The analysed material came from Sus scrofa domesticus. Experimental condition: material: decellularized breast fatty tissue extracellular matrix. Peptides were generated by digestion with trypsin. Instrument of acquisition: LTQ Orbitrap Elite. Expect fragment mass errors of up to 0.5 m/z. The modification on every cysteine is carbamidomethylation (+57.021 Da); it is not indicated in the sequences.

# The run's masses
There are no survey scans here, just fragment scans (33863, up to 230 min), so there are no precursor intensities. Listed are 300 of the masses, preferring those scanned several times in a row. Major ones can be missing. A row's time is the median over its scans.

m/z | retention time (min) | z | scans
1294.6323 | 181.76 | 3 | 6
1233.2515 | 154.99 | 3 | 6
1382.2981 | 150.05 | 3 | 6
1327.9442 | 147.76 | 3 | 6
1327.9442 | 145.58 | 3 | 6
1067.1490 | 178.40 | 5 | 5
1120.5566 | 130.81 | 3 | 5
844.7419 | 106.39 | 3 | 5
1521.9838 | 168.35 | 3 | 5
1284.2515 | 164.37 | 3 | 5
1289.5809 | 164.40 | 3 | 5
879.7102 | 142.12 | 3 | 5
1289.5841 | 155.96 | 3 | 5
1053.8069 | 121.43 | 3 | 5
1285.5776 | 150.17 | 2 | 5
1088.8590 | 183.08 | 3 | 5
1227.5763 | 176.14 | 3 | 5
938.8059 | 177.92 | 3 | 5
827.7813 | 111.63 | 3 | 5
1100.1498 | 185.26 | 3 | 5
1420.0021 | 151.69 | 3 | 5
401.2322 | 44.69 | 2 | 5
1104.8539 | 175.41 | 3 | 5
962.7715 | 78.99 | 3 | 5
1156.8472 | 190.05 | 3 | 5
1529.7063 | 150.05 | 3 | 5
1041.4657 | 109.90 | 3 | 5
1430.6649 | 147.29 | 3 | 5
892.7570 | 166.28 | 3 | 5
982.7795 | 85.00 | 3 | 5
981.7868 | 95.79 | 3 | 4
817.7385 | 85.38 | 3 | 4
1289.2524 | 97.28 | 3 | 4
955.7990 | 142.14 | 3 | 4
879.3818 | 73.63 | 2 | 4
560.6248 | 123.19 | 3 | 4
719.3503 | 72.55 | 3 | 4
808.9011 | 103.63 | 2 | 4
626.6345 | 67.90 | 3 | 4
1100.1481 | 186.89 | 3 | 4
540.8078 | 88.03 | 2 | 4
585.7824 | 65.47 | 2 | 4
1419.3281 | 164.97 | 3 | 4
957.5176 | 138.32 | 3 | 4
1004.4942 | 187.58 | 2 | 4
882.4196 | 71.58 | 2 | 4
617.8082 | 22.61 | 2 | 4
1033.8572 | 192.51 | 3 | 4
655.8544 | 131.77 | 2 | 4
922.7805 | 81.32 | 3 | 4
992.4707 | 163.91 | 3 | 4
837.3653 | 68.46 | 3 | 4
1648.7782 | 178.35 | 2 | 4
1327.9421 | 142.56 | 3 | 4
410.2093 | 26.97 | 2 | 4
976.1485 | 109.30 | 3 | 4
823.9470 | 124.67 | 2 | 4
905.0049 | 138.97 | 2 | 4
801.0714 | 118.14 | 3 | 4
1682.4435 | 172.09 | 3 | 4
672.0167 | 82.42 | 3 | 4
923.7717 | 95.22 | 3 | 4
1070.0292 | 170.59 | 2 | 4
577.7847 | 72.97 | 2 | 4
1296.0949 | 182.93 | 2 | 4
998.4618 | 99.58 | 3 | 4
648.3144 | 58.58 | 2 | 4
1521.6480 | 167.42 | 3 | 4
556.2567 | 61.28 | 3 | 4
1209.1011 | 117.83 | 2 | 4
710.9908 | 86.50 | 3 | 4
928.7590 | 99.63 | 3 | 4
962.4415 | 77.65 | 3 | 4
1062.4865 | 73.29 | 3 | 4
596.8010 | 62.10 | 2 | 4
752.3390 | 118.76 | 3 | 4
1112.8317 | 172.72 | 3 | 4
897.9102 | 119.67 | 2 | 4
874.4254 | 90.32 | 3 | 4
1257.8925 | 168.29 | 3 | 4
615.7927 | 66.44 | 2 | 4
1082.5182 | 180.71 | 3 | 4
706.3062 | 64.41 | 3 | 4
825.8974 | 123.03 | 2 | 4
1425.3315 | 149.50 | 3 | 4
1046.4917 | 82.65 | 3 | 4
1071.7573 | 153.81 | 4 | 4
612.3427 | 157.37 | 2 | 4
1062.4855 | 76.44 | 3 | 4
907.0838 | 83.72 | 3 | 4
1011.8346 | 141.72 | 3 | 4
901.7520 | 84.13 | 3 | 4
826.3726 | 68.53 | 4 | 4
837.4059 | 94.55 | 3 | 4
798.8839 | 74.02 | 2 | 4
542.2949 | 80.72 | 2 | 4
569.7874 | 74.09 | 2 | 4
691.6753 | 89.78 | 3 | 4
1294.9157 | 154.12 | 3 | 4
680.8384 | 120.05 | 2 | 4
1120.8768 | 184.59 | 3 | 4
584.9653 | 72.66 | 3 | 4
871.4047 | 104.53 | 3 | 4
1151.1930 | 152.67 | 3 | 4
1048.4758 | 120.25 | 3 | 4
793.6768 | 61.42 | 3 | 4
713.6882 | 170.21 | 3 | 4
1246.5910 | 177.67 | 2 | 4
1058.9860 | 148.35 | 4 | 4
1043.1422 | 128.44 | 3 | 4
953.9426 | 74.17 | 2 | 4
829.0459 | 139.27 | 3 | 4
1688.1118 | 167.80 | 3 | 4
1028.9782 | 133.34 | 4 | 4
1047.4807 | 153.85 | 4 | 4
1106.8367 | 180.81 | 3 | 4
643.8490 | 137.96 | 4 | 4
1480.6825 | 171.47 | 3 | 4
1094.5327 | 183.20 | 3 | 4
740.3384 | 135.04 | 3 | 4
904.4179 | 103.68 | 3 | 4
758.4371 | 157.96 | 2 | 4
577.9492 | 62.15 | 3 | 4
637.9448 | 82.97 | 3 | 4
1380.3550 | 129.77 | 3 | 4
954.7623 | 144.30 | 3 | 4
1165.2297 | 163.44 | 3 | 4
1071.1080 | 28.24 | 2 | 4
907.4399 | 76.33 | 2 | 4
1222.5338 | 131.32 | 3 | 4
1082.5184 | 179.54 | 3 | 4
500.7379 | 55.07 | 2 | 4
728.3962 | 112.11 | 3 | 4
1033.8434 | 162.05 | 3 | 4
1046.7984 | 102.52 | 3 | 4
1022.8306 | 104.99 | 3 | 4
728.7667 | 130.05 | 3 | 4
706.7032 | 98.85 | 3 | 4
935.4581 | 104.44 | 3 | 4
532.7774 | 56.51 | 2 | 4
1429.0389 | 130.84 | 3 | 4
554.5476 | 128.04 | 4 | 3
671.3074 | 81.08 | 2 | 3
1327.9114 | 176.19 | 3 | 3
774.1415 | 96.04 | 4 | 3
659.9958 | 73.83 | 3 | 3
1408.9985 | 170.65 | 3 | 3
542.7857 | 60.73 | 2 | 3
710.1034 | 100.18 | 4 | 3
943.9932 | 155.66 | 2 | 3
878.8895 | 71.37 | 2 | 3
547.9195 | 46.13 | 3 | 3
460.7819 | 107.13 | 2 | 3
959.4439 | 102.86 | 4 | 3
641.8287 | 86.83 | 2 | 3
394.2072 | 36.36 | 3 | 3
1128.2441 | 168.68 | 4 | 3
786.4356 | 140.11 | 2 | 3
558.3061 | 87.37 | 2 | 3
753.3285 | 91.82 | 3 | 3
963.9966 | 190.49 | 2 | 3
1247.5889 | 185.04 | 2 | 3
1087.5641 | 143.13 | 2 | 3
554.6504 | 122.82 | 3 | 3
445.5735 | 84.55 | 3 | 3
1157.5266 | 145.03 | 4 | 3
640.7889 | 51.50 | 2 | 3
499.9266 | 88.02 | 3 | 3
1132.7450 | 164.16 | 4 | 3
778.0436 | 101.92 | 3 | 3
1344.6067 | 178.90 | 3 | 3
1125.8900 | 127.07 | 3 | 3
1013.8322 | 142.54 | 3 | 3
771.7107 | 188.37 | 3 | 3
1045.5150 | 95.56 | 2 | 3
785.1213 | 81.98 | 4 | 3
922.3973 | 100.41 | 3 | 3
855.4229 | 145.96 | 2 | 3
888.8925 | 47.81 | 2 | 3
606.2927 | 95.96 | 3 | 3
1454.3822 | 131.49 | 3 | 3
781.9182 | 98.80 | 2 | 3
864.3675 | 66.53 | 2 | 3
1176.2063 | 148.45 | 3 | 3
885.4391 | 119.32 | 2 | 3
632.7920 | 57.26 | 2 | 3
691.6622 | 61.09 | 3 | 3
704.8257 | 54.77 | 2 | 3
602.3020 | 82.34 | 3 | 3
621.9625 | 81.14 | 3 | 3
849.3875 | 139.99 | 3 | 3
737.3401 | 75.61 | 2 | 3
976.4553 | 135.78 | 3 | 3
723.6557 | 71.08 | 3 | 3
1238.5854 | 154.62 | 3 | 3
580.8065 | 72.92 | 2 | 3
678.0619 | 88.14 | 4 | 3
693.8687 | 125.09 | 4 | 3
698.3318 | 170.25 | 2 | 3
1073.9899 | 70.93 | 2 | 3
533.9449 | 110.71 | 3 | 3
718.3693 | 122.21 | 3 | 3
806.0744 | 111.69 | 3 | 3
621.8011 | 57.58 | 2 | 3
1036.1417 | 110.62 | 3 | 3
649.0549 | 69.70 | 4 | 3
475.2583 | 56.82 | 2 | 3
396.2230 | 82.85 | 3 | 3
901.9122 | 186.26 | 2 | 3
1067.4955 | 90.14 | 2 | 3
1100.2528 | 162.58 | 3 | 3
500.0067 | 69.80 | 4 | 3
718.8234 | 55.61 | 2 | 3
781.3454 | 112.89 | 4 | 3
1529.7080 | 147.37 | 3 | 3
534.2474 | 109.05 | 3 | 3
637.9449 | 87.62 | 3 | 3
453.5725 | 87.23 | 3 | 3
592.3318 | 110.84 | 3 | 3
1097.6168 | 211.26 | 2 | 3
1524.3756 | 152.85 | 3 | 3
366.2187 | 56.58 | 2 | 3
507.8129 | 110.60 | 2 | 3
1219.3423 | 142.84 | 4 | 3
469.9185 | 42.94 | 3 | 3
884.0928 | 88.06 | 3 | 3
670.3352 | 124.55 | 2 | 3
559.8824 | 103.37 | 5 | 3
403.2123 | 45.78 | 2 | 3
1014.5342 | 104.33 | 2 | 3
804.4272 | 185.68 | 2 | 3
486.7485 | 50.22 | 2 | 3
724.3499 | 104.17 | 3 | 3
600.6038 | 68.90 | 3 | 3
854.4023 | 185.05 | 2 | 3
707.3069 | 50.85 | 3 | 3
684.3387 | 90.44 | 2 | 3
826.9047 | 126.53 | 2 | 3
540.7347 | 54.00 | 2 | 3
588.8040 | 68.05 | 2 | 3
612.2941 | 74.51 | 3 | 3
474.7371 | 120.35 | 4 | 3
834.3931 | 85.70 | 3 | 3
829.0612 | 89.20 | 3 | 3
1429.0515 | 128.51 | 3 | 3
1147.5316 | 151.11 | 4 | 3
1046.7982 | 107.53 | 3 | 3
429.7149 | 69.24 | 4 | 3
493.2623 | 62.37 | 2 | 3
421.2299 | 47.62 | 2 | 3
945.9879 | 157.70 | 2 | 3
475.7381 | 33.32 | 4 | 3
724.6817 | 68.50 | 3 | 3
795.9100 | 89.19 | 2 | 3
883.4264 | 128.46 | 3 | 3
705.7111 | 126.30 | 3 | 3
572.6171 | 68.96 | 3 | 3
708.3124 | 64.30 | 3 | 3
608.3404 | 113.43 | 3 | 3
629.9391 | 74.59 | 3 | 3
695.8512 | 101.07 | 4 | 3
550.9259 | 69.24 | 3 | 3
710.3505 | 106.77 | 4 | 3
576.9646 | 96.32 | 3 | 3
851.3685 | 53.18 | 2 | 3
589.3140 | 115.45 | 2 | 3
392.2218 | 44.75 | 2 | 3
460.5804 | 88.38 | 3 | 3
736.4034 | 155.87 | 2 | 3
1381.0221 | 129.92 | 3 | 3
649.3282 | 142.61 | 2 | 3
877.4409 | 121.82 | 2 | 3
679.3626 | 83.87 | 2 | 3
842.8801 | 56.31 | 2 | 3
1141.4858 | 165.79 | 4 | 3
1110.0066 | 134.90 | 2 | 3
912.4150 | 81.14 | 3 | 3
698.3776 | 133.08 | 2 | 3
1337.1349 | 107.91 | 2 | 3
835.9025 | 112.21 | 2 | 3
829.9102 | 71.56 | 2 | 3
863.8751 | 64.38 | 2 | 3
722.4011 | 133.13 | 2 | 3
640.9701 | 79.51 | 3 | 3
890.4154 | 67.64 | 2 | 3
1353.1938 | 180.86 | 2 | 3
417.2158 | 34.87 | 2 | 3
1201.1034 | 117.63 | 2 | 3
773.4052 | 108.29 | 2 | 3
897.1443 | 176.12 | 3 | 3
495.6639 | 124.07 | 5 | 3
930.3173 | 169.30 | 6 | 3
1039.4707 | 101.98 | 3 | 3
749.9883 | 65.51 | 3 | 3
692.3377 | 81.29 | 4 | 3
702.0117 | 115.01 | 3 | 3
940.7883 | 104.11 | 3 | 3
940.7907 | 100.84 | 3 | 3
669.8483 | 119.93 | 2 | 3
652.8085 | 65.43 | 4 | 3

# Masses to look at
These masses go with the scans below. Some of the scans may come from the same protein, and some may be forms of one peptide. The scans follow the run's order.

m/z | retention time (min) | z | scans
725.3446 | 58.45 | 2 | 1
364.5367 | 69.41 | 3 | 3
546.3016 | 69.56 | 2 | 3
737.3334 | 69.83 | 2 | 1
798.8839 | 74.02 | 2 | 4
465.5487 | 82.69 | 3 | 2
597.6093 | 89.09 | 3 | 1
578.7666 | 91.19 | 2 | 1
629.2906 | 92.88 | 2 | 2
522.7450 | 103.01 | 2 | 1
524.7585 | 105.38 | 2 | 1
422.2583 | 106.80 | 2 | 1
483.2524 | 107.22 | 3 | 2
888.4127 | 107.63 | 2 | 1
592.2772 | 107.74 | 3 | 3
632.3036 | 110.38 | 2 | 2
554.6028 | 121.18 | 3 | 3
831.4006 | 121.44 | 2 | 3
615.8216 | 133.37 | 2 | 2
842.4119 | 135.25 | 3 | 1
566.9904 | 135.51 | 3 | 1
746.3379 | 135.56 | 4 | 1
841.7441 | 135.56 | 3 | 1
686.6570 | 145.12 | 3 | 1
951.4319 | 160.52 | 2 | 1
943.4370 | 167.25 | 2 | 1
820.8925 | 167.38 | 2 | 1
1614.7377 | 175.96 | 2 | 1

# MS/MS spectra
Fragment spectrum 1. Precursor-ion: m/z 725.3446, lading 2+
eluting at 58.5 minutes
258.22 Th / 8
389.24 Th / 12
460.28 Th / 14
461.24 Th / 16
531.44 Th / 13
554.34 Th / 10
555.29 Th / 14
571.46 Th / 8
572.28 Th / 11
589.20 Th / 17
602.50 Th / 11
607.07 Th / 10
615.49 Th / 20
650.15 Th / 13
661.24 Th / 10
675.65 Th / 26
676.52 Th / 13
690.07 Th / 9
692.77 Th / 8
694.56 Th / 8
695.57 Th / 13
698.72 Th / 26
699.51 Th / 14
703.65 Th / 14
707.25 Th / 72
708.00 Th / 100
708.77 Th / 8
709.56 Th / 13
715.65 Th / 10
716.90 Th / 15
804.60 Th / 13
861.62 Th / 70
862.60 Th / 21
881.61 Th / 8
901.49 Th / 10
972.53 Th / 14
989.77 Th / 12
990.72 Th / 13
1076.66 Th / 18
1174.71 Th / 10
Fragment ions: 389.24 -> y3 | 460.28 -> y4 | 531.44 -> y5 | 602.50 -> y6 | 703.65 -> y7 | 804.60 -> y8 | 861.62 -> y9 | 989.77 -> y10 | 1076.66 -> y11 | 461.24 -> b5 | 589.20 -> b6 | 990.72 -> b11 | 1174.71 -> b13 | 258.22 -> y2-H2O | 571.46 -> b6-H2O | 572.28 -> b6-NH3 | 901.49 -> b10-H2O | 972.53 -> b11-H2O or y10-NH3 | 862.60 -> y9 isotope
Possible identities: {"SDGNSQGTTAAAIEK": "very strong"}
Protein: Collagen alpha-1(VI) chain (LOC100623720, A0A8D1S3E5)

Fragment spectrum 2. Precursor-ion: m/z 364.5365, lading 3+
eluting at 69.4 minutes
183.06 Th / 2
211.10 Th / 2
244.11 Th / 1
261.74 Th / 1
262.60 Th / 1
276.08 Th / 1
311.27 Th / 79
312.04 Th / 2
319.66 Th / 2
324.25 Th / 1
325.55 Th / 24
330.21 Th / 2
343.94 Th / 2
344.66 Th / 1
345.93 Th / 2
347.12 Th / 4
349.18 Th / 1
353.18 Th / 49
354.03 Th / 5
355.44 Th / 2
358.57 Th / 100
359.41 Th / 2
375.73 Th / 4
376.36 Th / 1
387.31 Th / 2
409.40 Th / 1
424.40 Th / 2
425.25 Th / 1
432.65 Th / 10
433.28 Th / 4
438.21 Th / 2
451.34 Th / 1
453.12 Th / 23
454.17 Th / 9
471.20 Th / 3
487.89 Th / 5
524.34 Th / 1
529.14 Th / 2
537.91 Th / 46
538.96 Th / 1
Fragment ions: 311.27 -> y5 2+ | 375.73 -> y6 2+ | 432.65 -> y7 2+ | 471.20 -> b4 | 353.18 -> b6 2+ | 487.89 -> b8 2+ | 325.55 -> b8 3+ | 211.10 -> b2-NH3 | 453.12 -> b4-H2O | 358.57 -> precursor-H2O 3+ | 454.17 -> b4-H2O isotope
Possible identities: {"QVNEPHIRV": "very strong"}
Protein: Collagen alpha-1(VI) chain (LOC100623720, A0A8D1S3E5)

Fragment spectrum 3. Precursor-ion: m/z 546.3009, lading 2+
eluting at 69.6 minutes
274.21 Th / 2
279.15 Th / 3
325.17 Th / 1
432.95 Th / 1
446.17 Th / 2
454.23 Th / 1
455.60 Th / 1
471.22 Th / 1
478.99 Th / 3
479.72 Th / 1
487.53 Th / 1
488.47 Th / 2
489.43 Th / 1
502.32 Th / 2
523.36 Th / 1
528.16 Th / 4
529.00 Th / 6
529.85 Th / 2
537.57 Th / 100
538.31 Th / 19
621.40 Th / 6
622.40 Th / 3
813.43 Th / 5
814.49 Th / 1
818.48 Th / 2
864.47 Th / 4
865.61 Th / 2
Fragment ions: 274.21 -> y2 | 621.40 -> y5 | 864.47 -> y7 | 471.22 -> b4 | 537.57 -> precursor-H2O 2+ | 622.40 -> y5 isotope | 865.61 -> y7 isotope
Possible identities: {"QVNEPHIRV": "very strong"}
Protein: Collagen alpha-1(VI) chain (LOC100623720, A0A8D1S3E5)

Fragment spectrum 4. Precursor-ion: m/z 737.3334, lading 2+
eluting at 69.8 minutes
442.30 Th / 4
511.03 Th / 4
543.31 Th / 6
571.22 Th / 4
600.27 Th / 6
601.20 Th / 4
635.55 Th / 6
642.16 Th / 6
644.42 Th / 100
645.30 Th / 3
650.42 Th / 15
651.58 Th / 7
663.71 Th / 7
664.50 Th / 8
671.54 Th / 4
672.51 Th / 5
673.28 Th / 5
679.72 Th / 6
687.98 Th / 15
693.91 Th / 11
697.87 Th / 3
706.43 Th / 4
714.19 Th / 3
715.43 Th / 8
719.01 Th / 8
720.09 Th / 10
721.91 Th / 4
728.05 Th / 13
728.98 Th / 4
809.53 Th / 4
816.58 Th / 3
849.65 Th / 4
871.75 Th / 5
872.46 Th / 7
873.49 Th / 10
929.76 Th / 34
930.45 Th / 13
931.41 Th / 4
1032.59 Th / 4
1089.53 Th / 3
Fragment ions: 571.22 -> y5 | 872.46 -> y8 | 1089.53 -> y10 | 644.42 -> y12 2+ | 687.98 -> y13 2+ | 728.05 -> precursor-H2O 2+
Possible identities: {"VSPTGCDDAEPVAR": "very strong"}
Protein: Histidine-rich glycoprotein (A0A8D1ISJ5)

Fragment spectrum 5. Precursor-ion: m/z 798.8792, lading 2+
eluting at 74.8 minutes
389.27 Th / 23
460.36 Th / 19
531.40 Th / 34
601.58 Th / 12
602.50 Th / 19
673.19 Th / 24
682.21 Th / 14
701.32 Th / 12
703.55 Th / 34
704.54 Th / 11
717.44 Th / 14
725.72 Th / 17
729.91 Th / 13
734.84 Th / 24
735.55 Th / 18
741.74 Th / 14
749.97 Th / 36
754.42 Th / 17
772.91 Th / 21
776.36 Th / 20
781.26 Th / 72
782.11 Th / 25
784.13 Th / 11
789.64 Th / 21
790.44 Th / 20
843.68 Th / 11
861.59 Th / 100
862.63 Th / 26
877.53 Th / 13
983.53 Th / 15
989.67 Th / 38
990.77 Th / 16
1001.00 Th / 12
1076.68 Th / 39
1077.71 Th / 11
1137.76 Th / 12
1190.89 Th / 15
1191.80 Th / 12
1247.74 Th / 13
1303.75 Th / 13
Compared with scan 1, this peptide measures about 147.07 Da heavier. The peaks in common include that scan's y4, y5, y6, y7, y9, y10 and y11.
Fragment ions: 460.36 -> y4 | 531.40 -> y5 | 602.50 -> y6 | 703.55 -> y7 | 861.59 -> y9 | 989.67 -> y10 | 1076.68 -> y11 | 1247.74 -> y13 | 682.21 -> y14 2+ | 725.72 -> y15 2+ | 776.36 -> b8-NH3 | 877.53 -> b9-NH3 | 1303.75 -> b14-H2O | 389.27 -> b4-H2O or y3 | 704.54 -> y7 isotope | 862.63 -> y9 isotope | 990.77 -> y10 isotope | 1077.71 -> y11 isotope
Possible identities: {"FSDGNSQGTTAAAIEK": "very strong"}
Protein: Collagen alpha-1(VI) chain (LOC100623720, A0A8D1S3E5)

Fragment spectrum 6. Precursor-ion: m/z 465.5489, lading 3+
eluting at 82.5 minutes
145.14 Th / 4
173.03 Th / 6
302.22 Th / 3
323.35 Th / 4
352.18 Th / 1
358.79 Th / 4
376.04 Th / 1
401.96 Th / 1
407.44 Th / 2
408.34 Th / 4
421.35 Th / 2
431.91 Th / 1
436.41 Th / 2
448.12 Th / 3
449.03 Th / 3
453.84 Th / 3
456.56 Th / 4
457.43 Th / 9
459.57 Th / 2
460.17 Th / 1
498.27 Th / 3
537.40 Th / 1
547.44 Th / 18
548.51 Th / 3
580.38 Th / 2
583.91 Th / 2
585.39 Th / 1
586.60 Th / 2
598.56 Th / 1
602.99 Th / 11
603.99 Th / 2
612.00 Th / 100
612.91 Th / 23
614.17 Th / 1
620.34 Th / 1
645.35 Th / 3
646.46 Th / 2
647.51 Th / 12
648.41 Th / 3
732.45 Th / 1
Fragment ions: 498.27 -> y4 | 645.35 -> y5 | 323.35 -> y5 2+ | 358.79 -> y6 2+ | 547.44 -> y9 2+ | 612.00 -> y10 2+ | 647.51 -> y11 2+ | 173.03 -> b2 | 302.22 -> b3 | 602.99 -> y10-H2O 2+ | 145.14 -> a2 | 646.46 -> y5 isotope
Possible identities: {"TAEYDVAFGERH": "very strong"}
Protein: Collagen alpha-1(VI) chain (LOC100623720, A0A8D1S3E5)

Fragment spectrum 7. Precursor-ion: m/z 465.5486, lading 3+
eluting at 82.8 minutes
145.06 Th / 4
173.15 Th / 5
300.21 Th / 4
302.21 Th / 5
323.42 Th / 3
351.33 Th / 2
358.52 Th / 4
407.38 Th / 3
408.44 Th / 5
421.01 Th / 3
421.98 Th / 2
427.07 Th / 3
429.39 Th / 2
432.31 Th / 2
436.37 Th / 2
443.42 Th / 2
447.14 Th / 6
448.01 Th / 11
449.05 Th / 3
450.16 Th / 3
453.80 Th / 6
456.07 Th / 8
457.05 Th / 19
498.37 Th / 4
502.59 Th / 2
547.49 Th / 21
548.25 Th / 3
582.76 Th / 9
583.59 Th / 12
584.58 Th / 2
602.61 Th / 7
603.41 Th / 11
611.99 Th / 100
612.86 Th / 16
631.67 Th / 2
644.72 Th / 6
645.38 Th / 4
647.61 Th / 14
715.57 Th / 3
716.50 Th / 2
The same precursor as scan 6 and at about the same time. Recurring here: that scan's b2, b3, y4, y5, y9 2+, y10 2+ and y11 2+.
Fragment ions: 498.37 -> y4 | 645.38 -> y5 | 547.49 -> y9 2+ | 611.99 -> y10 2+ | 647.61 -> y11 2+ | 173.15 -> b2 | 302.21 -> b3 | 457.05 -> y8-H2O 2+ | 145.06 -> a2
Possible identities: {"TAEYDVAFGERH": "very strong"}
Protein: Collagen alpha-1(VI) chain (LOC100623720, A0A8D1S3E5)

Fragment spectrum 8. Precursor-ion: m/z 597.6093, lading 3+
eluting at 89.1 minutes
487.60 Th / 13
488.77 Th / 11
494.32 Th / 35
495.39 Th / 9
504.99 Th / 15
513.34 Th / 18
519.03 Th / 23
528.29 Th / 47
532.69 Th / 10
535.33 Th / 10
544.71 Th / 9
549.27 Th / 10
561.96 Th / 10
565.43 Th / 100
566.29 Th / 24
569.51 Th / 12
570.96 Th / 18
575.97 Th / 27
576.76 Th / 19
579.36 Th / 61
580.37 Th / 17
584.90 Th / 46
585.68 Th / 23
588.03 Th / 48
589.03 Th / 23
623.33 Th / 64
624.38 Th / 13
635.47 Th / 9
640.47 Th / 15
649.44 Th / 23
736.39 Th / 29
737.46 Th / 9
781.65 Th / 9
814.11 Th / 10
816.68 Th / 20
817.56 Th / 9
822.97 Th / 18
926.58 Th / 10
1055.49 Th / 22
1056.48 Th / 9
Fragment ions: 494.32 -> y4 | 623.33 -> y5 | 736.39 -> y6 | 926.58 -> b9 | 1055.49 -> b10 | 528.29 -> b10 2+ | 584.90 -> b11 2+ | 649.44 -> b12 2+ | 822.97 -> b15 2+ | 575.97 -> b11-H2O 2+ | 640.47 -> b12-H2O 2+ | 814.11 -> b15-H2O 2+ | 495.39 -> y4 isotope | 624.38 -> y5 isotope | 737.46 -> y6 isotope | 1056.48 -> b10 isotope
Possible identities: {"ASGEHVTDEEIESIM[+15.9949]K": "weak", "ASGEHVTDEELESLM[+15.9949]K": "weak"}
Leucine and isoleucine cannot be told apart here.
Protein: Troponin C, skeletal muscle (TNNC2, P02587)

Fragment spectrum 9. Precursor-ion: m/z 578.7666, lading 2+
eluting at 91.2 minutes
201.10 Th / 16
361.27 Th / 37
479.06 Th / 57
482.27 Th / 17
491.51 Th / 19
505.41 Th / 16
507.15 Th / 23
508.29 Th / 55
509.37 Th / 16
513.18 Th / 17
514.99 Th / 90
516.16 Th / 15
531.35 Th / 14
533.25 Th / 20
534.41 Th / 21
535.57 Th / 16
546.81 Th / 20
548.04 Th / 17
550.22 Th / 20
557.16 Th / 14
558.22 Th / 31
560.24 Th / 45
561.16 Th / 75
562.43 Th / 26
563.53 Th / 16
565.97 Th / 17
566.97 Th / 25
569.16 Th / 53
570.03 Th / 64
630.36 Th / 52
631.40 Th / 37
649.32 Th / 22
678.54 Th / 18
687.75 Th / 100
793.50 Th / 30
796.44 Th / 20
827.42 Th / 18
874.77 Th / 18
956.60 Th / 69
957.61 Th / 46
Fragment ions: 361.27 -> y3 | 508.29 -> y4 | 678.54 -> y6 | 793.50 -> y7 | 956.60 -> y8 | 201.10 -> b2 | 649.32 -> b6 | 796.44 -> b7 | 562.43 -> y5-NH3 | 479.06 -> y8 2+ or b4 | 570.03 -> precursor-H2O 2+ | 509.37 -> y4 isotope | 957.61 -> y8 isotope
Possible identities: {"AEYDVAFGER": "very strong"}
Protein: Collagen alpha-1(VI) chain (LOC100623720, A0A8D1S3E5)

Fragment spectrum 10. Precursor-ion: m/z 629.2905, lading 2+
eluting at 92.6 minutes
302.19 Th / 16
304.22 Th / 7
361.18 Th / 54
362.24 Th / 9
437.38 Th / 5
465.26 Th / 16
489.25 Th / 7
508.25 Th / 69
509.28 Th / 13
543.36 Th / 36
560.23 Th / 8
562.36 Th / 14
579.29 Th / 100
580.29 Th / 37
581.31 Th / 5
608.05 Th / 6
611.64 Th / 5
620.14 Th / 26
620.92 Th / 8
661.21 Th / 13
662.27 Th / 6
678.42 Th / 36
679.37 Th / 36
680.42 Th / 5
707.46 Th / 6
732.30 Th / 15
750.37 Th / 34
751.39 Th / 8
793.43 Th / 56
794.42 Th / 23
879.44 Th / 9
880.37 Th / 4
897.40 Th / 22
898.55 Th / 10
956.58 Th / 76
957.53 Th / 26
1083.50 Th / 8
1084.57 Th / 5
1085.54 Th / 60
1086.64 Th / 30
Against scan 9, this peptide measures about 101.05 Da heavier. Recurring here: scan 9's y3, y4, y6, y7 and y8. Shifted by that mass: scan 9's b2 to 302.19 (b3 here), b6 to 750.37 (b7 here), b7 to 897.40 (b8 here).
Fragment ions: 304.22 -> y2 | 361.18 -> y3 | 508.25 -> y4 | 579.29 -> y5 | 678.42 -> y6 | 793.43 -> y7 | 956.58 -> y8 | 1085.54 -> y9 | 543.36 -> y9 2+ | 302.19 -> b3 | 465.26 -> b4 | 750.37 -> b7 | 897.40 -> b8 | 1083.50 -> b10 | 732.30 -> b7-H2O | 879.44 -> b8-H2O | 437.38 -> a4 | 562.36 -> b5-H2O or y5-NH3 | 620.14 -> precursor-H2O 2+ | 362.24 -> y3 isotope | 509.28 -> y4 isotope | 751.39 -> b7 isotope | 794.42 -> y7 isotope | 880.37 -> b8-H2O isotope | 898.55 -> b8 isotope | 957.53 -> y8 isotope | 1084.57 -> b10 isotope | 1086.64 -> y9 isotope
Possible identities: {"TAEYDVAFGER": "very strong"}
Protein: Collagen alpha-1(VI) chain (LOC100623720, A0A8D1S3E5)

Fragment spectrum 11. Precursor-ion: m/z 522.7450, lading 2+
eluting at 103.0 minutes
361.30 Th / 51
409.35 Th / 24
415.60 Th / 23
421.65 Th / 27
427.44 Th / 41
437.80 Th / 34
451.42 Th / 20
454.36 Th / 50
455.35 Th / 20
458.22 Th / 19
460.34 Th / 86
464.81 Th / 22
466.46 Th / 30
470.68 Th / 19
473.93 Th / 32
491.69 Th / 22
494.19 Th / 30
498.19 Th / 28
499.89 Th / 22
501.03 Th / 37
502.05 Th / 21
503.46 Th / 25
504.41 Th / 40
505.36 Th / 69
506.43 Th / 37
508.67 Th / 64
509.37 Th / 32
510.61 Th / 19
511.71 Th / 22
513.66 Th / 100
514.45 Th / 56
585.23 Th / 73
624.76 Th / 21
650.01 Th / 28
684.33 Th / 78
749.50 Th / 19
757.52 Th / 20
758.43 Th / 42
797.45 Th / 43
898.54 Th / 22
Fragment ions: 361.30 -> y4 | 460.34 -> y5 | 585.23 -> b6 | 684.33 -> b7 | 797.45 -> b8 | 898.54 -> b9 | 513.66 -> precursor-H2O 2+
Possible identities: {"GADPEDVITGA": "very strong"}
Protein: HUMMLC2B (HUMMLC2B, A1XQT5)

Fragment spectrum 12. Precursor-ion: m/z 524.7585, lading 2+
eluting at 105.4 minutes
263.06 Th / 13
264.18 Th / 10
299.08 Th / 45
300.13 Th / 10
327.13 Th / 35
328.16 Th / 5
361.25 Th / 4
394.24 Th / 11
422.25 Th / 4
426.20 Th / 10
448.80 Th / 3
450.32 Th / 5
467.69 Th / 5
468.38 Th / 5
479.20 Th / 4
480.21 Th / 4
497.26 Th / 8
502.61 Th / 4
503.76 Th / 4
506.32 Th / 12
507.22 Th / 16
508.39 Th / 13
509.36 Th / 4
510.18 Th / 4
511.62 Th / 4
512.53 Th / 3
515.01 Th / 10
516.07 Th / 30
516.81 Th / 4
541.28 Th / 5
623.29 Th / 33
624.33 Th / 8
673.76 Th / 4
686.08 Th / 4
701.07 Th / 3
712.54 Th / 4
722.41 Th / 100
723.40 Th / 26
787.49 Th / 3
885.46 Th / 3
Fragment ions: 361.25 -> y3 | 623.29 -> y5 | 722.41 -> y6 | 885.46 -> y7 | 327.13 -> b2 | 426.20 -> b3 | 541.28 -> b4 | 299.08 -> a2 | 516.07 -> precursor-H2O 2+ | 624.33 -> y5 isotope | 723.40 -> y6 isotope
Possible identities: {"YYVDFSVR": "very strong"}
Protein: Histidine-rich glycoprotein (A0A8D1ISJ5)

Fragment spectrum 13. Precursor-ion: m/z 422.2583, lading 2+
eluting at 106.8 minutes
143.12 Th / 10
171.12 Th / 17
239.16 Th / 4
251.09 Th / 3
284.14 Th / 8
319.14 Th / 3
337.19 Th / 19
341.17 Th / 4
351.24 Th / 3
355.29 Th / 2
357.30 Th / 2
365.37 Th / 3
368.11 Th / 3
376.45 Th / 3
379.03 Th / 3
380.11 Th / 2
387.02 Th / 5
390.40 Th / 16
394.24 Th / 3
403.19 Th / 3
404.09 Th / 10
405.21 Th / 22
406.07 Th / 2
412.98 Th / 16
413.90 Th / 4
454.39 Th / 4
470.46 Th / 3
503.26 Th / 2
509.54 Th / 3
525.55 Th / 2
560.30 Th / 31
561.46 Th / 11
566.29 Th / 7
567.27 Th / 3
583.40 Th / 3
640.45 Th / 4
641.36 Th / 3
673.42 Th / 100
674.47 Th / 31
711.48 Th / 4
Fragment ions: 390.40 -> y3 | 503.26 -> y4 | 560.30 -> y5 | 673.42 -> y6 | 337.19 -> y6 2+ | 171.12 -> b2 | 284.14 -> b3 | 341.17 -> b4 | 454.39 -> b5 | 640.45 -> b6 | 143.12 -> a2 | 412.98 -> precursor-H2O 2+ | 561.46 -> y5 isotope | 674.47 -> y6 isotope
Possible identities: {"AVLGLWGK": "very strong"}
Protein: Hemoglobin subunit beta (HBB, P02067) (or a close relative)

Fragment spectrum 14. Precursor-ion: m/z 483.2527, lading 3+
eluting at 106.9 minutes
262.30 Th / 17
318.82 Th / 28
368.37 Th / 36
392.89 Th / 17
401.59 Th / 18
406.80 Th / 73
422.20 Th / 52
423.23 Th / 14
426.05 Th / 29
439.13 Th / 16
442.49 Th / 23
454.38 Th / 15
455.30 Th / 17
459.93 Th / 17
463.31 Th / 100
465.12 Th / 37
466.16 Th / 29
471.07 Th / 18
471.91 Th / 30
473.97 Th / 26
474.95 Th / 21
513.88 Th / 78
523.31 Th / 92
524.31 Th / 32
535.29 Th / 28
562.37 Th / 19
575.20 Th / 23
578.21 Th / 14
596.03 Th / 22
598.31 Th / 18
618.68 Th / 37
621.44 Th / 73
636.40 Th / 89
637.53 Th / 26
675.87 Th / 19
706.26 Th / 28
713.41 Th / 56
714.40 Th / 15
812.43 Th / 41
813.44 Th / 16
Fragment ions: 422.20 -> y4 | 523.31 -> y5 | 262.30 -> y5 2+ | 636.40 -> y6 | 318.82 -> y6 2+ | 368.37 -> y7 2+ | 426.05 -> y8 2+ | 598.31 -> b6 | 713.41 -> b7 | 812.43 -> b8 | 406.80 -> b8 2+ | 463.31 -> b9 2+ | 513.88 -> b10 2+ | 454.38 -> b9-H2O 2+ | 423.23 -> y4 isotope | 524.31 -> y5 isotope | 637.53 -> y6 isotope | 714.40 -> b7 isotope | 813.44 -> b8 isotope
Possible identities: {"KGADPEDVITGAFK": "very strong"}
Protein: HUMMLC2B (HUMMLC2B, A1XQT5)

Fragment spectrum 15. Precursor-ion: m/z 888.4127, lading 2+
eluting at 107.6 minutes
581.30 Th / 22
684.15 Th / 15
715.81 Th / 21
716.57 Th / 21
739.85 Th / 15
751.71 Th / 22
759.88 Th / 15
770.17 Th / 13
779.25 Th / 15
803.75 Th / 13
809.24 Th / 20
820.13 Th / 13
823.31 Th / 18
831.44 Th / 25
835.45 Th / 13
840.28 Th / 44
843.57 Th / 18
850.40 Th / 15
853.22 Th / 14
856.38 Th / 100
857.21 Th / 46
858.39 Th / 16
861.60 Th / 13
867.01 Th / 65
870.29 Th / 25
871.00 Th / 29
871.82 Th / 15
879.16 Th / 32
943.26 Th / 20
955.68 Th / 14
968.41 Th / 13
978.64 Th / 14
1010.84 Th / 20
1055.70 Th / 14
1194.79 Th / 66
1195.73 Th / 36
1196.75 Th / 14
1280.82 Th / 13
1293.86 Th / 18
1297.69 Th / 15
Fragment ions: 978.64 -> y8 | 1194.79 -> y10 | 1293.86 -> y11 | 809.24 -> y14 2+ | 581.30 -> b6 | 1055.70 -> b10 | 1297.69 -> b12 | 879.16 -> precursor-H2O 2+ | 1195.73 -> y10 isotope
Possible identities: {"ASGEHVTDEEIESIMK at M+1": "weak", "ASGEHVTDEELESLMK at M+1": "weak"}
Leucine and isoleucine cannot be told apart here.
Protein: Troponin C, skeletal muscle (TNNC2, P02587)

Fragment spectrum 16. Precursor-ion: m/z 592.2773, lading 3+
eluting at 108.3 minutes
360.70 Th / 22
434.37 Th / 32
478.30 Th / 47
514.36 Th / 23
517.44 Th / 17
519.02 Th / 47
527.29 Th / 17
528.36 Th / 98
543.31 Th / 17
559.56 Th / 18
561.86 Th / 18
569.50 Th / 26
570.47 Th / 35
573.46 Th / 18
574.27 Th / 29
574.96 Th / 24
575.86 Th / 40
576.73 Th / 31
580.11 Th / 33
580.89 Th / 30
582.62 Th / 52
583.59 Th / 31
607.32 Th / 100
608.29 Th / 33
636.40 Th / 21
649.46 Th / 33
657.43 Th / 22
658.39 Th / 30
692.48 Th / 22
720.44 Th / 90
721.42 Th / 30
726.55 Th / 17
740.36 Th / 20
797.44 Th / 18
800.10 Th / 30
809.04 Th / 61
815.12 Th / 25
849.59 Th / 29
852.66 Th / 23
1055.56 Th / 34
Fragment ions: 478.30 -> y4 | 607.32 -> y5 | 720.44 -> y6 | 360.70 -> y6 2+ | 849.59 -> y7 | 809.04 -> y14 2+ | 852.66 -> y15 2+ | 797.44 -> b8 | 1055.56 -> b10 | 528.36 -> b10 2+ | 649.46 -> b12 2+ | 815.12 -> b15 2+ | 800.10 -> y14-H2O 2+ | 740.36 -> b14-H2O 2+ | 608.29 -> y5 isotope | 721.42 -> y6 isotope
Possible identities: {"ASGEHVTDEEIESIMK": "weak", "ASGEHVTDEELESLMK": "weak"}
Leucine and isoleucine cannot be told apart here.
Protein: Troponin C, skeletal muscle (TNNC2, P02587)

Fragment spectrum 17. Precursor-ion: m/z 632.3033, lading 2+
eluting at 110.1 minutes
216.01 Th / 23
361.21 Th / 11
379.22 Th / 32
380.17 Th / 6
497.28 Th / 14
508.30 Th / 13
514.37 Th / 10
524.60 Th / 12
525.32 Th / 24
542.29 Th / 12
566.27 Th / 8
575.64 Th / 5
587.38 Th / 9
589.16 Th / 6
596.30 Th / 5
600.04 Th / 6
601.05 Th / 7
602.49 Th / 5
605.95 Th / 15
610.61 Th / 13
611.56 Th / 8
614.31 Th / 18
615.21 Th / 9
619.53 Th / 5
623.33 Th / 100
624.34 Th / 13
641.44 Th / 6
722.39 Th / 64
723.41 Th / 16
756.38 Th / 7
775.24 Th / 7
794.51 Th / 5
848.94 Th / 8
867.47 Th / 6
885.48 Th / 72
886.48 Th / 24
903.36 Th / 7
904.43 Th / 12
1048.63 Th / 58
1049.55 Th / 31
Against scan 12, this peptide measures about 215.09 Da heavier. The peaks in common include scan 12's y6 and y7. Moved by the same mass: that scan's b2 to 542.29 (b4 here), b3 to 641.44 (b5 here), b4 to 756.38 (b6 here).
Fragment ions: 508.30 -> y4 | 722.39 -> y6 | 885.48 -> y7 | 1048.63 -> y8 | 216.01 -> b2 | 379.22 -> b3 | 542.29 -> b4 | 641.44 -> b5 | 756.38 -> b6 | 903.36 -> b7 | 867.47 -> y7-H2O | 361.21 -> y3 or b3-H2O | 380.17 -> b3 isotope | 723.41 -> y6 isotope | 886.48 -> y7 isotope | 1049.55 -> y8 isotope
Possible identities: {"TNYYVDFSVR": "very strong"}
Protein: Histidine-rich glycoprotein (A0A8D1ISJ5)

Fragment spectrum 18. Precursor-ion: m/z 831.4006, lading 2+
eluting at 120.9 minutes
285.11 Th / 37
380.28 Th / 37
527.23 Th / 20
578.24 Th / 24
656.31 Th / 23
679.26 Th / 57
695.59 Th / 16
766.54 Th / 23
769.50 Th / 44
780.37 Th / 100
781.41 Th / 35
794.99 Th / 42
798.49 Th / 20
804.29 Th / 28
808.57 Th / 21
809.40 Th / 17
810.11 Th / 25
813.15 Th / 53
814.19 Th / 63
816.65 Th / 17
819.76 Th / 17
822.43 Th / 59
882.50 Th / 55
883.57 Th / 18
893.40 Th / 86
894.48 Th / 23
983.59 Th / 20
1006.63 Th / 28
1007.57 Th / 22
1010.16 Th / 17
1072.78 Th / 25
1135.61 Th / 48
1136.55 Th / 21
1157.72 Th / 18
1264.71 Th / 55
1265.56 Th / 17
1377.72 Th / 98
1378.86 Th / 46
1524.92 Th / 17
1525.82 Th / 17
Fragment ions: 578.24 -> y4 | 679.26 -> y5 | 780.37 -> y6 | 893.40 -> y7 | 1006.63 -> y8 | 1135.61 -> y9 | 1264.71 -> y10 | 1377.72 -> y11 | 1524.92 -> y12 | 285.11 -> b2 | 527.23 -> b4 | 656.31 -> b5 | 769.50 -> b6 | 882.50 -> b7 | 983.59 -> b8 | 380.28 -> b3-H2O | 822.43 -> precursor-H2O 2+ | 781.41 -> y6 isotope | 883.57 -> b7 isotope | 894.48 -> y7 isotope | 1007.57 -> y8 isotope | 1136.55 -> y9 isotope | 1265.56 -> y10 isotope | 1378.86 -> y11 isotope | 1525.82 -> y12 isotope
Possible identities: {"HFLEELLTTQCDR": "very strong"}
Protein: HUMMLC2B (HUMMLC2B, A1XQT5)

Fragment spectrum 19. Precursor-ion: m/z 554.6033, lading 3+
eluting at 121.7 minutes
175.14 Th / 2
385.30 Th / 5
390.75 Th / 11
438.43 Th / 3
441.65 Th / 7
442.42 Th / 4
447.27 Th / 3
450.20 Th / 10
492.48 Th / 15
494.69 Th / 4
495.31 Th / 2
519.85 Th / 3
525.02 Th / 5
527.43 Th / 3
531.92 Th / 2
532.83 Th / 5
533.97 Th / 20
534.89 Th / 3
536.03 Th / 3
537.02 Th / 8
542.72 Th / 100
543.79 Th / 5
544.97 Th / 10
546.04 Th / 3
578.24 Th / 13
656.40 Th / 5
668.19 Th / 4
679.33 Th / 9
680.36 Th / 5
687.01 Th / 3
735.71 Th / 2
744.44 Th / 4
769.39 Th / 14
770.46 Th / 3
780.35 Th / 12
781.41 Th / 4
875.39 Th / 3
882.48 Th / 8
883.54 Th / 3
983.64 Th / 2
The same neutral mass as scan 18, at another charge. Shared peaks include scan 18's b4, b5, b6, b7, b8, y4, y5 and y6.
Fragment ions: 175.14 -> y1 | 450.20 -> y3 | 578.24 -> y4 | 679.33 -> y5 | 780.35 -> y6 | 390.75 -> y6 2+ | 447.27 -> y7 2+ | 527.43 -> b4 | 656.40 -> b5 | 769.39 -> b6 | 385.30 -> b6 2+ | 882.48 -> b7 | 983.64 -> b8 | 492.48 -> b8 2+ | 542.72 -> b9 2+ | 687.01 -> b11 2+ | 744.44 -> b12 2+ | 875.39 -> y7-H2O | 533.97 -> b9-H2O 2+ | 770.46 -> b6 isotope | 781.41 -> y6 isotope | 883.54 -> b7 isotope
Possible identities: {"HFLEELLTTQCDR": "very strong"}
Protein: HUMMLC2B (HUMMLC2B, A1XQT5)

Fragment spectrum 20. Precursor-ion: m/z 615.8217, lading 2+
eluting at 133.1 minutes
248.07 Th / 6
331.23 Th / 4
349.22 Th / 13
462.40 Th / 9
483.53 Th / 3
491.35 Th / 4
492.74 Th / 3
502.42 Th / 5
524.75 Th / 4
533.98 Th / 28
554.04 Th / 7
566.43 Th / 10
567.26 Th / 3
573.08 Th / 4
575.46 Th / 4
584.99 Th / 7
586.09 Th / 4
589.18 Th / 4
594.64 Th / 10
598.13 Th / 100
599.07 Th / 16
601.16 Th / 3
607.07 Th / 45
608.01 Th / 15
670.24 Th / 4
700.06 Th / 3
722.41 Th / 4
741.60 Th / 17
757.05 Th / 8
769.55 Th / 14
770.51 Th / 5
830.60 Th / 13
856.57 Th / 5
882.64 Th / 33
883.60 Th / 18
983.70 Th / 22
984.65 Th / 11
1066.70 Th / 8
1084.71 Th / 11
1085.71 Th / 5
Against scan 18, the neutral mass is about 431.16 Da lighter. The peaks in common include scan 18's b6, b7 and b8. Moved by the same mass: scan 18's y6 to 349.22 (y3 here), y7 to 462.40 (y4 here), y8 to 575.46 (y5 here).
Fragment ions: 349.22 -> y3 | 462.40 -> y4 | 575.46 -> y5 | 769.55 -> b6 | 882.64 -> b7 | 983.70 -> b8 | 1084.71 -> b9 | 331.23 -> y3-H2O | 1066.70 -> b9-H2O | 607.07 -> precursor-H2O 2+ | 770.51 -> b6 isotope | 883.60 -> b7 isotope | 984.65 -> b8 isotope | 1085.71 -> b9 isotope
Possible identities: {"HFLEELLTTQ": "very strong"}
Protein: HUMMLC2B (HUMMLC2B, A1XQT5)

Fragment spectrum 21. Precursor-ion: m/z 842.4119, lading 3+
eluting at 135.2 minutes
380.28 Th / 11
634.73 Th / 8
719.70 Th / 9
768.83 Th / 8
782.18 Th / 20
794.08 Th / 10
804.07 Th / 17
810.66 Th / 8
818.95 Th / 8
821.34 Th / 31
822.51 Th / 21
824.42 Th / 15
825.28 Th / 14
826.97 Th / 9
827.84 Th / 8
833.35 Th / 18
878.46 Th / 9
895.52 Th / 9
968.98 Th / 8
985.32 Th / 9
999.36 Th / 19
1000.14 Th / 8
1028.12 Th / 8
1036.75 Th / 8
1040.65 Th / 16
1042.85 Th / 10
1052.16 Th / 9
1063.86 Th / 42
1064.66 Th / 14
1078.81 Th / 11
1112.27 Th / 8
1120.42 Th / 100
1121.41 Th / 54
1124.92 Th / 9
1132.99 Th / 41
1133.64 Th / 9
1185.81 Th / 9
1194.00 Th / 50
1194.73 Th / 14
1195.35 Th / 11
Fragment ions: 1036.75 -> y8 | 821.34 -> y13 2+ | 999.36 -> y16 2+ | 1063.86 -> y17 2+ | 1120.42 -> y18 2+ | 1194.00 -> y19 2+ | 1132.99 -> b18 2+ | 1133.64 -> y9-H2O | 380.28 -> b3-H2O
Possible identities: {"HFLEELLTTQCDRFSQEEIK at M+2": "strong"}
Protein: HUMMLC2B (HUMMLC2B, A1XQT5)

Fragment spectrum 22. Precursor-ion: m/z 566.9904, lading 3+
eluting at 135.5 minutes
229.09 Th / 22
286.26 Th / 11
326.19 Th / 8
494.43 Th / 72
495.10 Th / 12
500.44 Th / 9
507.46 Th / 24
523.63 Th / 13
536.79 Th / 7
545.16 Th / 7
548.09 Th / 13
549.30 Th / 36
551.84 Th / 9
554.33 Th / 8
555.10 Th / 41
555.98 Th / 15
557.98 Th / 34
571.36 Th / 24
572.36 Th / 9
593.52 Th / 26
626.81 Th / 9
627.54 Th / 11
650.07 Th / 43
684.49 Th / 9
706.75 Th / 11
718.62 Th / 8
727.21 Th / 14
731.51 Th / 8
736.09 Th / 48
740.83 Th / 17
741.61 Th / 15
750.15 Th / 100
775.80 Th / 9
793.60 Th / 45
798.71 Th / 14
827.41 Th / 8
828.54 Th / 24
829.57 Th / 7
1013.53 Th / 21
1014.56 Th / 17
Fragment ions: 229.09 -> y2 | 731.51 -> y6 | 828.54 -> y7 | 536.79 -> y9 2+ | 593.52 -> y10 2+ | 650.07 -> y11 2+ | 706.75 -> y12 2+ | 750.15 -> y13 2+ | 500.44 -> y13 3+ | 793.60 -> y14 2+ | 627.54 -> b6 | 736.09 -> b13 2+ | 727.21 -> b13-H2O 2+ | 775.80 -> b14-H2O 2+ | 523.63 -> b14 3+ or y14-H2O 3+ | 829.57 -> y7 isotope
Possible identities: {"LSSLIIIMPHHVEPL": "very strong"}
Protein: Serpin H1 (A0A480U2E1)

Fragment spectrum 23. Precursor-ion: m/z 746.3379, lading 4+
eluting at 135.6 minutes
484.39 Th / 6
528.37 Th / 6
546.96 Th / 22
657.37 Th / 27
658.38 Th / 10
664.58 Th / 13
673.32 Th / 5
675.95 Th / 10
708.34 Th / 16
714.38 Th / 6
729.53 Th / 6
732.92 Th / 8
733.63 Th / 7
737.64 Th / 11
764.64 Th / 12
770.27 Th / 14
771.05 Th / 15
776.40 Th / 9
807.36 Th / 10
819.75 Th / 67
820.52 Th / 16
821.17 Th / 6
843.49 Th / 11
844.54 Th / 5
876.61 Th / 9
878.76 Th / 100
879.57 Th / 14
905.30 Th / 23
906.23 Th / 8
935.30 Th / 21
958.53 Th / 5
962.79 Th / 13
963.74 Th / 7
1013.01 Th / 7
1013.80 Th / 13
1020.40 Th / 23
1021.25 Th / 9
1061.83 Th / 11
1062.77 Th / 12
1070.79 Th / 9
Fragment ions: 771.05 -> y12 2+ | 819.75 -> y13 2+ | 876.61 -> y14 2+ | 962.79 -> y16 2+ | 1013.01 -> y17 2+ | 675.95 -> y17 3+ | 1070.79 -> y18 2+ | 776.40 -> y19 3+ | 657.37 -> b6 | 843.49 -> b7 | 958.53 -> b8 | 673.32 -> b12 2+ | 658.38 -> b6 isotope | 844.54 -> b7 isotope
Possible identities: {"HATAFEWDTDGNPFDQDIYGREELR": "strong"}
Protein: Serpin H1 (A0A480U2E1)

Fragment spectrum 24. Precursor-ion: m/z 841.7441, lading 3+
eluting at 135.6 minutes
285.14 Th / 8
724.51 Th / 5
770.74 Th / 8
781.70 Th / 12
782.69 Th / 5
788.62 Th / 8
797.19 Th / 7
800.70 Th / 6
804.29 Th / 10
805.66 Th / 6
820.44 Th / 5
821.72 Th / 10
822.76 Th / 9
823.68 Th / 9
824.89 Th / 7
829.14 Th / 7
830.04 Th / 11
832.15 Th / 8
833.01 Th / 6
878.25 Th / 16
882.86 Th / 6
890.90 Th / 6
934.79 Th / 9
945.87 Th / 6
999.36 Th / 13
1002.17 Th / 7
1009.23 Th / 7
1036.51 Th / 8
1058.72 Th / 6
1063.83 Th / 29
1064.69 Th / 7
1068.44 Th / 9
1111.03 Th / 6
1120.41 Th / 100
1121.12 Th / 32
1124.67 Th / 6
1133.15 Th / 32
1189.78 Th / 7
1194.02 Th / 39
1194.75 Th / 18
Compared with scan 19, this peptide measures about 861.42 Da heavier. Moved by the same mass, divided by the ion's charge: scan 19's y1 to 1036.51 (y8 here), y6 2+ to 821.72 (y13 2+ here), y7 2+ to 878.25 (y14 2+ here).
Fragment ions: 1036.51 -> y8 | 770.74 -> y12 2+ | 821.72 -> y13 2+ | 878.25 -> y14 2+ | 934.79 -> y15 2+ | 999.36 -> y16 2+ | 1063.83 -> y17 2+ | 1120.41 -> y18 2+ | 1194.02 -> y19 2+ | 285.14 -> b2 | 1068.44 -> b17 2+ | 1111.03 -> y18-H2O 2+ | 1194.75 -> b10-H2O
Possible identities: {"HFLEELLTTQCDRFSQEEIK": "very strong"}
Protein: HUMMLC2B (HUMMLC2B, A1XQT5)

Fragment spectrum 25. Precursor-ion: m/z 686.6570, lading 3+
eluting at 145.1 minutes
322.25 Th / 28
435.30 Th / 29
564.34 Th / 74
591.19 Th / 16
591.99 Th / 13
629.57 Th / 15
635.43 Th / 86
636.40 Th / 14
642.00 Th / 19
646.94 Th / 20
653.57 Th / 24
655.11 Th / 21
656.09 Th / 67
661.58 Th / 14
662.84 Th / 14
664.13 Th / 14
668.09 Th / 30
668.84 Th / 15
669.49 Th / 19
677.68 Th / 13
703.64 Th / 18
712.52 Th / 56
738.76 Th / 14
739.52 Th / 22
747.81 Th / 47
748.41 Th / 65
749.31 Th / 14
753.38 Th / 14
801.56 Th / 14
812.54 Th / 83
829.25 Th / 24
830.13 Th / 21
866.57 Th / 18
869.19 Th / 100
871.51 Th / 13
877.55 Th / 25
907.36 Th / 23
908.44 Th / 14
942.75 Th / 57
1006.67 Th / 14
Fragment ions: 322.25 -> y2 | 435.30 -> y3 | 564.34 -> y4 | 635.43 -> y5 | 748.41 -> y6 | 877.55 -> y7 | 1006.67 -> y8 | 653.57 -> y11 2+ | 753.38 -> b6 | 866.57 -> b7 | 591.19 -> b10 2+ | 656.09 -> b11 2+ | 712.52 -> b12 2+ | 747.81 -> b13 2+ | 812.54 -> b14 2+ | 869.19 -> b15 2+ | 942.75 -> b16 2+ | 646.94 -> b11-H2O 2+ | 636.40 -> y5 isotope | 749.31 -> y6 isotope
Possible identities: {"RNM[+15.9949]DGYIDAEELAEIFR": "very strong"}
Protein: Troponin C, skeletal muscle (TNNC2, P02587)

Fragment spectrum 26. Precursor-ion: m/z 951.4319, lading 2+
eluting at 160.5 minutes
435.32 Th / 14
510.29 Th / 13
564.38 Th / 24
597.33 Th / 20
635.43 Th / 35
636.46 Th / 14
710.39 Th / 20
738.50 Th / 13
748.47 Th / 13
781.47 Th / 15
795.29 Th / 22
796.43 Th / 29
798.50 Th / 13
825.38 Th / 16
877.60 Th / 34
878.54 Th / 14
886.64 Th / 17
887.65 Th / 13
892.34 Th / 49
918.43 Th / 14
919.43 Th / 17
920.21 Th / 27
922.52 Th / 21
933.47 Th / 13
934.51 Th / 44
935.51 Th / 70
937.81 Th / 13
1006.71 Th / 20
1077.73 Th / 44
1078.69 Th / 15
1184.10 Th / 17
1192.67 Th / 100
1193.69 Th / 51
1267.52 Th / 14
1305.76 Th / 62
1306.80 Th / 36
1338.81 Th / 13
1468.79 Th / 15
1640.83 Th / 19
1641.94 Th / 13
Relative to scan 25, this peptide measures about 156.10 Da lighter. Recurring here: that scan's y3, y4, y5, y6, y7 and y8. Shifted by that mass: scan 25's b6 to 597.33 (b5 here), b7 to 710.39 (b6 here).
Fragment ions: 435.32 -> y3 | 564.38 -> y4 | 635.43 -> y5 | 748.47 -> y6 | 877.60 -> y7 | 1006.71 -> y8 | 1077.73 -> y9 | 1192.67 -> y10 | 1305.76 -> y11 | 1468.79 -> y12 | 1640.83 -> y14 | 597.33 -> b5 | 710.39 -> b6 | 825.38 -> b7 | 1267.52 -> b11 | 636.46 -> y5 isotope | 878.54 -> y7 isotope | 1078.69 -> y9 isotope | 1193.69 -> y10 isotope | 1306.80 -> y11 isotope | 1641.94 -> y14 isotope
Possible identities: {"NM[+15.9949]DGYIDAEELAEIFR": "very strong"}
Protein: Troponin C, skeletal muscle (TNNC2, P02587)

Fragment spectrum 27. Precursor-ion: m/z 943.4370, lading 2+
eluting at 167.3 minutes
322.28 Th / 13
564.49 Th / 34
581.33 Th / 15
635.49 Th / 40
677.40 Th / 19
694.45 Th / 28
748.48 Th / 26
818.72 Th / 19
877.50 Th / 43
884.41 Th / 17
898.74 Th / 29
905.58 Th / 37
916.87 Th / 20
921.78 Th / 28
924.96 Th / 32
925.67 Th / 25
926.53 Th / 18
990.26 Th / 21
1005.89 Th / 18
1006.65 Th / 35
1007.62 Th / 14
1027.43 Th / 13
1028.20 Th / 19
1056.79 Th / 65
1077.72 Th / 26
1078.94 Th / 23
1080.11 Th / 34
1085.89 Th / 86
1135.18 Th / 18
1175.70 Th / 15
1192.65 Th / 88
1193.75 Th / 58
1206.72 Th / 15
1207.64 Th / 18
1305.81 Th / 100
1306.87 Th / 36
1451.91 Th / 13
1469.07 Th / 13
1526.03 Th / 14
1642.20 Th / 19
Compared with scan 26, the neutral mass is about 15.99 Da lighter. Shared peaks include that scan's y4, y5, y6, y7, y8, y9, y10 and y11. Shifted by that mass: scan 26's b5 to 581.33, b6 to 694.45.
Fragment ions: 322.28 -> y2 | 564.49 -> y4 | 635.49 -> y5 | 748.48 -> y6 | 877.50 -> y7 | 1006.65 -> y8 | 1077.72 -> y9 | 1192.65 -> y10 | 1305.81 -> y11 | 1526.03 -> y13 | 581.33 -> b5 | 694.45 -> b6 | 1175.70 -> y10-NH3 | 677.40 -> b6-NH3 | 1451.91 -> y12-NH3 or b13 | 1007.62 -> y8 isotope | 1193.75 -> y10 isotope | 1306.87 -> y11 isotope
Possible identities: {"NMDGYIDAEELAEIFR": "very strong"}
Protein: Troponin C, skeletal muscle (TNNC2, P02587)

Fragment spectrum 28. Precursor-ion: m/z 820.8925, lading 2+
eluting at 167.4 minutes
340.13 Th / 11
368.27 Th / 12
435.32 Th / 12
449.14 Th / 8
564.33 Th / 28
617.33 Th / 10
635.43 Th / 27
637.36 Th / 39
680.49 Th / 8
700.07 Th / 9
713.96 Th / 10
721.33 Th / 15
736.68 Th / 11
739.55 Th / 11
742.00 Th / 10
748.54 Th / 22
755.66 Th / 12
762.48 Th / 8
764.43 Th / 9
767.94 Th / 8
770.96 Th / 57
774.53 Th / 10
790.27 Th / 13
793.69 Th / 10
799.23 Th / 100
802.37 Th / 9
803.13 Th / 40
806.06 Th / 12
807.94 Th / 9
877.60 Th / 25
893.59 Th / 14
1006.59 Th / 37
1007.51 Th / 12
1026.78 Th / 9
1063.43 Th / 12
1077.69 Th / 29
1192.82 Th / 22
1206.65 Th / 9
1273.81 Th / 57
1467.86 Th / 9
Compared with scan 27, the neutral mass is about 245.09 Da lighter. The peaks in common include scan 27's y6, y7, y8, y9 and y10.
Fragment ions: 435.32 -> y3 | 748.54 -> y6 | 877.60 -> y7 | 1006.59 -> y8 | 1077.69 -> y9 | 1192.82 -> y10 | 764.43 -> b7 | 893.59 -> b8 | 1206.65 -> b11 | 617.33 -> b6-H2O | 564.33 -> b5 or y4 | 635.43 -> b6 or y5 | 1007.51 -> y8 isotope
Possible identities: {"DGYIDAEELAEIFR": "very strong"}
Protein: Troponin C, skeletal muscle (TNNC2, P02587)

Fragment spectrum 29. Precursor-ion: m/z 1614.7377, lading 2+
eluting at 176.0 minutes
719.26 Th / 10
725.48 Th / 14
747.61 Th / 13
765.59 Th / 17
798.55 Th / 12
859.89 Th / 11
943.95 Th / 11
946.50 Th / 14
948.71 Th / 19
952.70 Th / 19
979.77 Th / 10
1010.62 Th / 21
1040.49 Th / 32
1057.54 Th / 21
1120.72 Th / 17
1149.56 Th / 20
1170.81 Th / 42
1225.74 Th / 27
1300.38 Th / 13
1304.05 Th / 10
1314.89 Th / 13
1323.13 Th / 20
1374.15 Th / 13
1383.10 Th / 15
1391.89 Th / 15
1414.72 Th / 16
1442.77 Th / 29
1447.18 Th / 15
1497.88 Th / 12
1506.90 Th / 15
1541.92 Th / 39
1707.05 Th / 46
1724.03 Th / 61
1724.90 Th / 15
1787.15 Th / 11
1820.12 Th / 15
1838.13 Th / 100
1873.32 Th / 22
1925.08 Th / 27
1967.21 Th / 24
Fragment ions: 1057.54 -> y8 | 1170.81 -> y9 | 1497.88 -> y12 | 1724.03 -> y14 | 1838.13 -> y15 | 1967.21 -> y16 | 747.61 -> b7 | 1149.56 -> b11 | 1391.89 -> b13 | 765.59 -> y6-H2O | 1707.05 -> y14-NH3 | 1820.12 -> y15-H2O | 1383.10 -> y11 or y24-H2O 2+ | 1724.90 -> y14 isotope
Possible identities: {"ADFINDAEASDLENPEDIVINCEVFNFK": "strong"}
Protein: Histidine-rich glycoprotein (A0A8D1ISJ5)

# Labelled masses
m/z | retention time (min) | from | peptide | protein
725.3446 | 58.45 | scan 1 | SDGNSQGTTAAAIEK | Collagen alpha-1(VI) chain (A0A8D1S3E5)
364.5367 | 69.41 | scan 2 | QVNEPHIRV | Collagen alpha-1(VI) chain (A0A8D1S3E5)
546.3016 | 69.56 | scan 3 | QVNEPHIRV | Collagen alpha-1(VI) chain (A0A8D1S3E5)
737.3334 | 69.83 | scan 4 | VSPTGCDDAEPVAR | Histidine-rich glycoprotein (A0A8D1ISJ5)
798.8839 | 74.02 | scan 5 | FSDGNSQGTTAAAIEK | Collagen alpha-1(VI) chain (A0A8D1S3E5)
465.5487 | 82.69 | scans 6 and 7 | TAEYDVAFGERH | Collagen alpha-1(VI) chain (A0A8D1S3E5)
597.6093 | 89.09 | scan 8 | ASGEHVTDEEIESIM[+15.9949]K (I or L uncertain) | TNNC2
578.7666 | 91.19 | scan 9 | AEYDVAFGER | Collagen alpha-1(VI) chain (A0A8D1S3E5)
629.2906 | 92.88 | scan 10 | TAEYDVAFGER | Collagen alpha-1(VI) chain (A0A8D1S3E5)
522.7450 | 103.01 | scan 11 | GADPEDVITGA | HUMMLC2B
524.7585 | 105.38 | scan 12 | YYVDFSVR | Histidine-rich glycoprotein (A0A8D1ISJ5)
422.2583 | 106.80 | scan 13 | AVLGLWGK | HBB (or a close relative)
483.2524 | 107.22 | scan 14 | KGADPEDVITGAFK | HUMMLC2B
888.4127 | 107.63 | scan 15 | ASGEHVTDEEIESIMK at M+1 (I or L uncertain) | TNNC2
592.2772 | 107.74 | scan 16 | ASGEHVTDEEIESIMK (I or L uncertain) | TNNC2
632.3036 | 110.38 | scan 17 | TNYYVDFSVR | Histidine-rich glycoprotein (A0A8D1ISJ5)
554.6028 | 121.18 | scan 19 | HFLEELLTTQCDR | HUMMLC2B
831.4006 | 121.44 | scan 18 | HFLEELLTTQCDR | HUMMLC2B
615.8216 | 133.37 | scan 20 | HFLEELLTTQ | HUMMLC2B
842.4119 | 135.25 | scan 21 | HFLEELLTTQCDRFSQEEIK at M+2 | HUMMLC2B
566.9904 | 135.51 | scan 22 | LSSLIIIMPHHVEPL | Serpin H1 (A0A480U2E1)
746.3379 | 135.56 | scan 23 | HATAFEWDTDGNPFDQDIYGREELR | Serpin H1 (A0A480U2E1)
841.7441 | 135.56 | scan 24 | HFLEELLTTQCDRFSQEEIK | HUMMLC2B
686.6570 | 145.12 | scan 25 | RNM[+15.9949]DGYIDAEELAEIFR | TNNC2
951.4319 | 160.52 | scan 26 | NM[+15.9949]DGYIDAEELAEIFR | TNNC2
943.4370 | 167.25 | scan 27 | NMDGYIDAEELAEIFR | TNNC2
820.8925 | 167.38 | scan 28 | DGYIDAEELAEIFR | TNNC2
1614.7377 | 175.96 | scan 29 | ADFINDAEASDLENPEDIVINCEVFNFK | Histidine-rich glycoprotein (A0A8D1ISJ5)

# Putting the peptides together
- Scans 1, 2, 3, 5, 6, 7, 9 and 10: 6 peptides of Collagen alpha-1(VI) chain (LOC100623720, A0A8D1S3E5). These scans cover residues 941-956, 976-984 and 990-1001 of its 1027 residues.
- Scans 4, 12, 17 and 29: 4 peptides of Histidine-rich glycoprotein (A0A8D1ISJ5). These scans cover residues 22-35, 195-204 and 220-247 of its 561 residues.
- Scans 8, 15, 16, 25, 26, 27 and 28: 4 peptides of Troponin C, skeletal muscle (TNNC2, P02587). These scans cover residues 104-136 of its 159 residues.
- Scans 11, 14, 18, 19, 20, 21 and 24: 5 peptides of HUMMLC2B (HUMMLC2B, A1XQT5). These scans cover residues 92-105 and 118-137 of its 169 residues.
- Scans 22 and 23: 2 peptides of Serpin H1 (A0A480U2E1). These scans cover residues 344-358 and 433-457 of its 498 residues.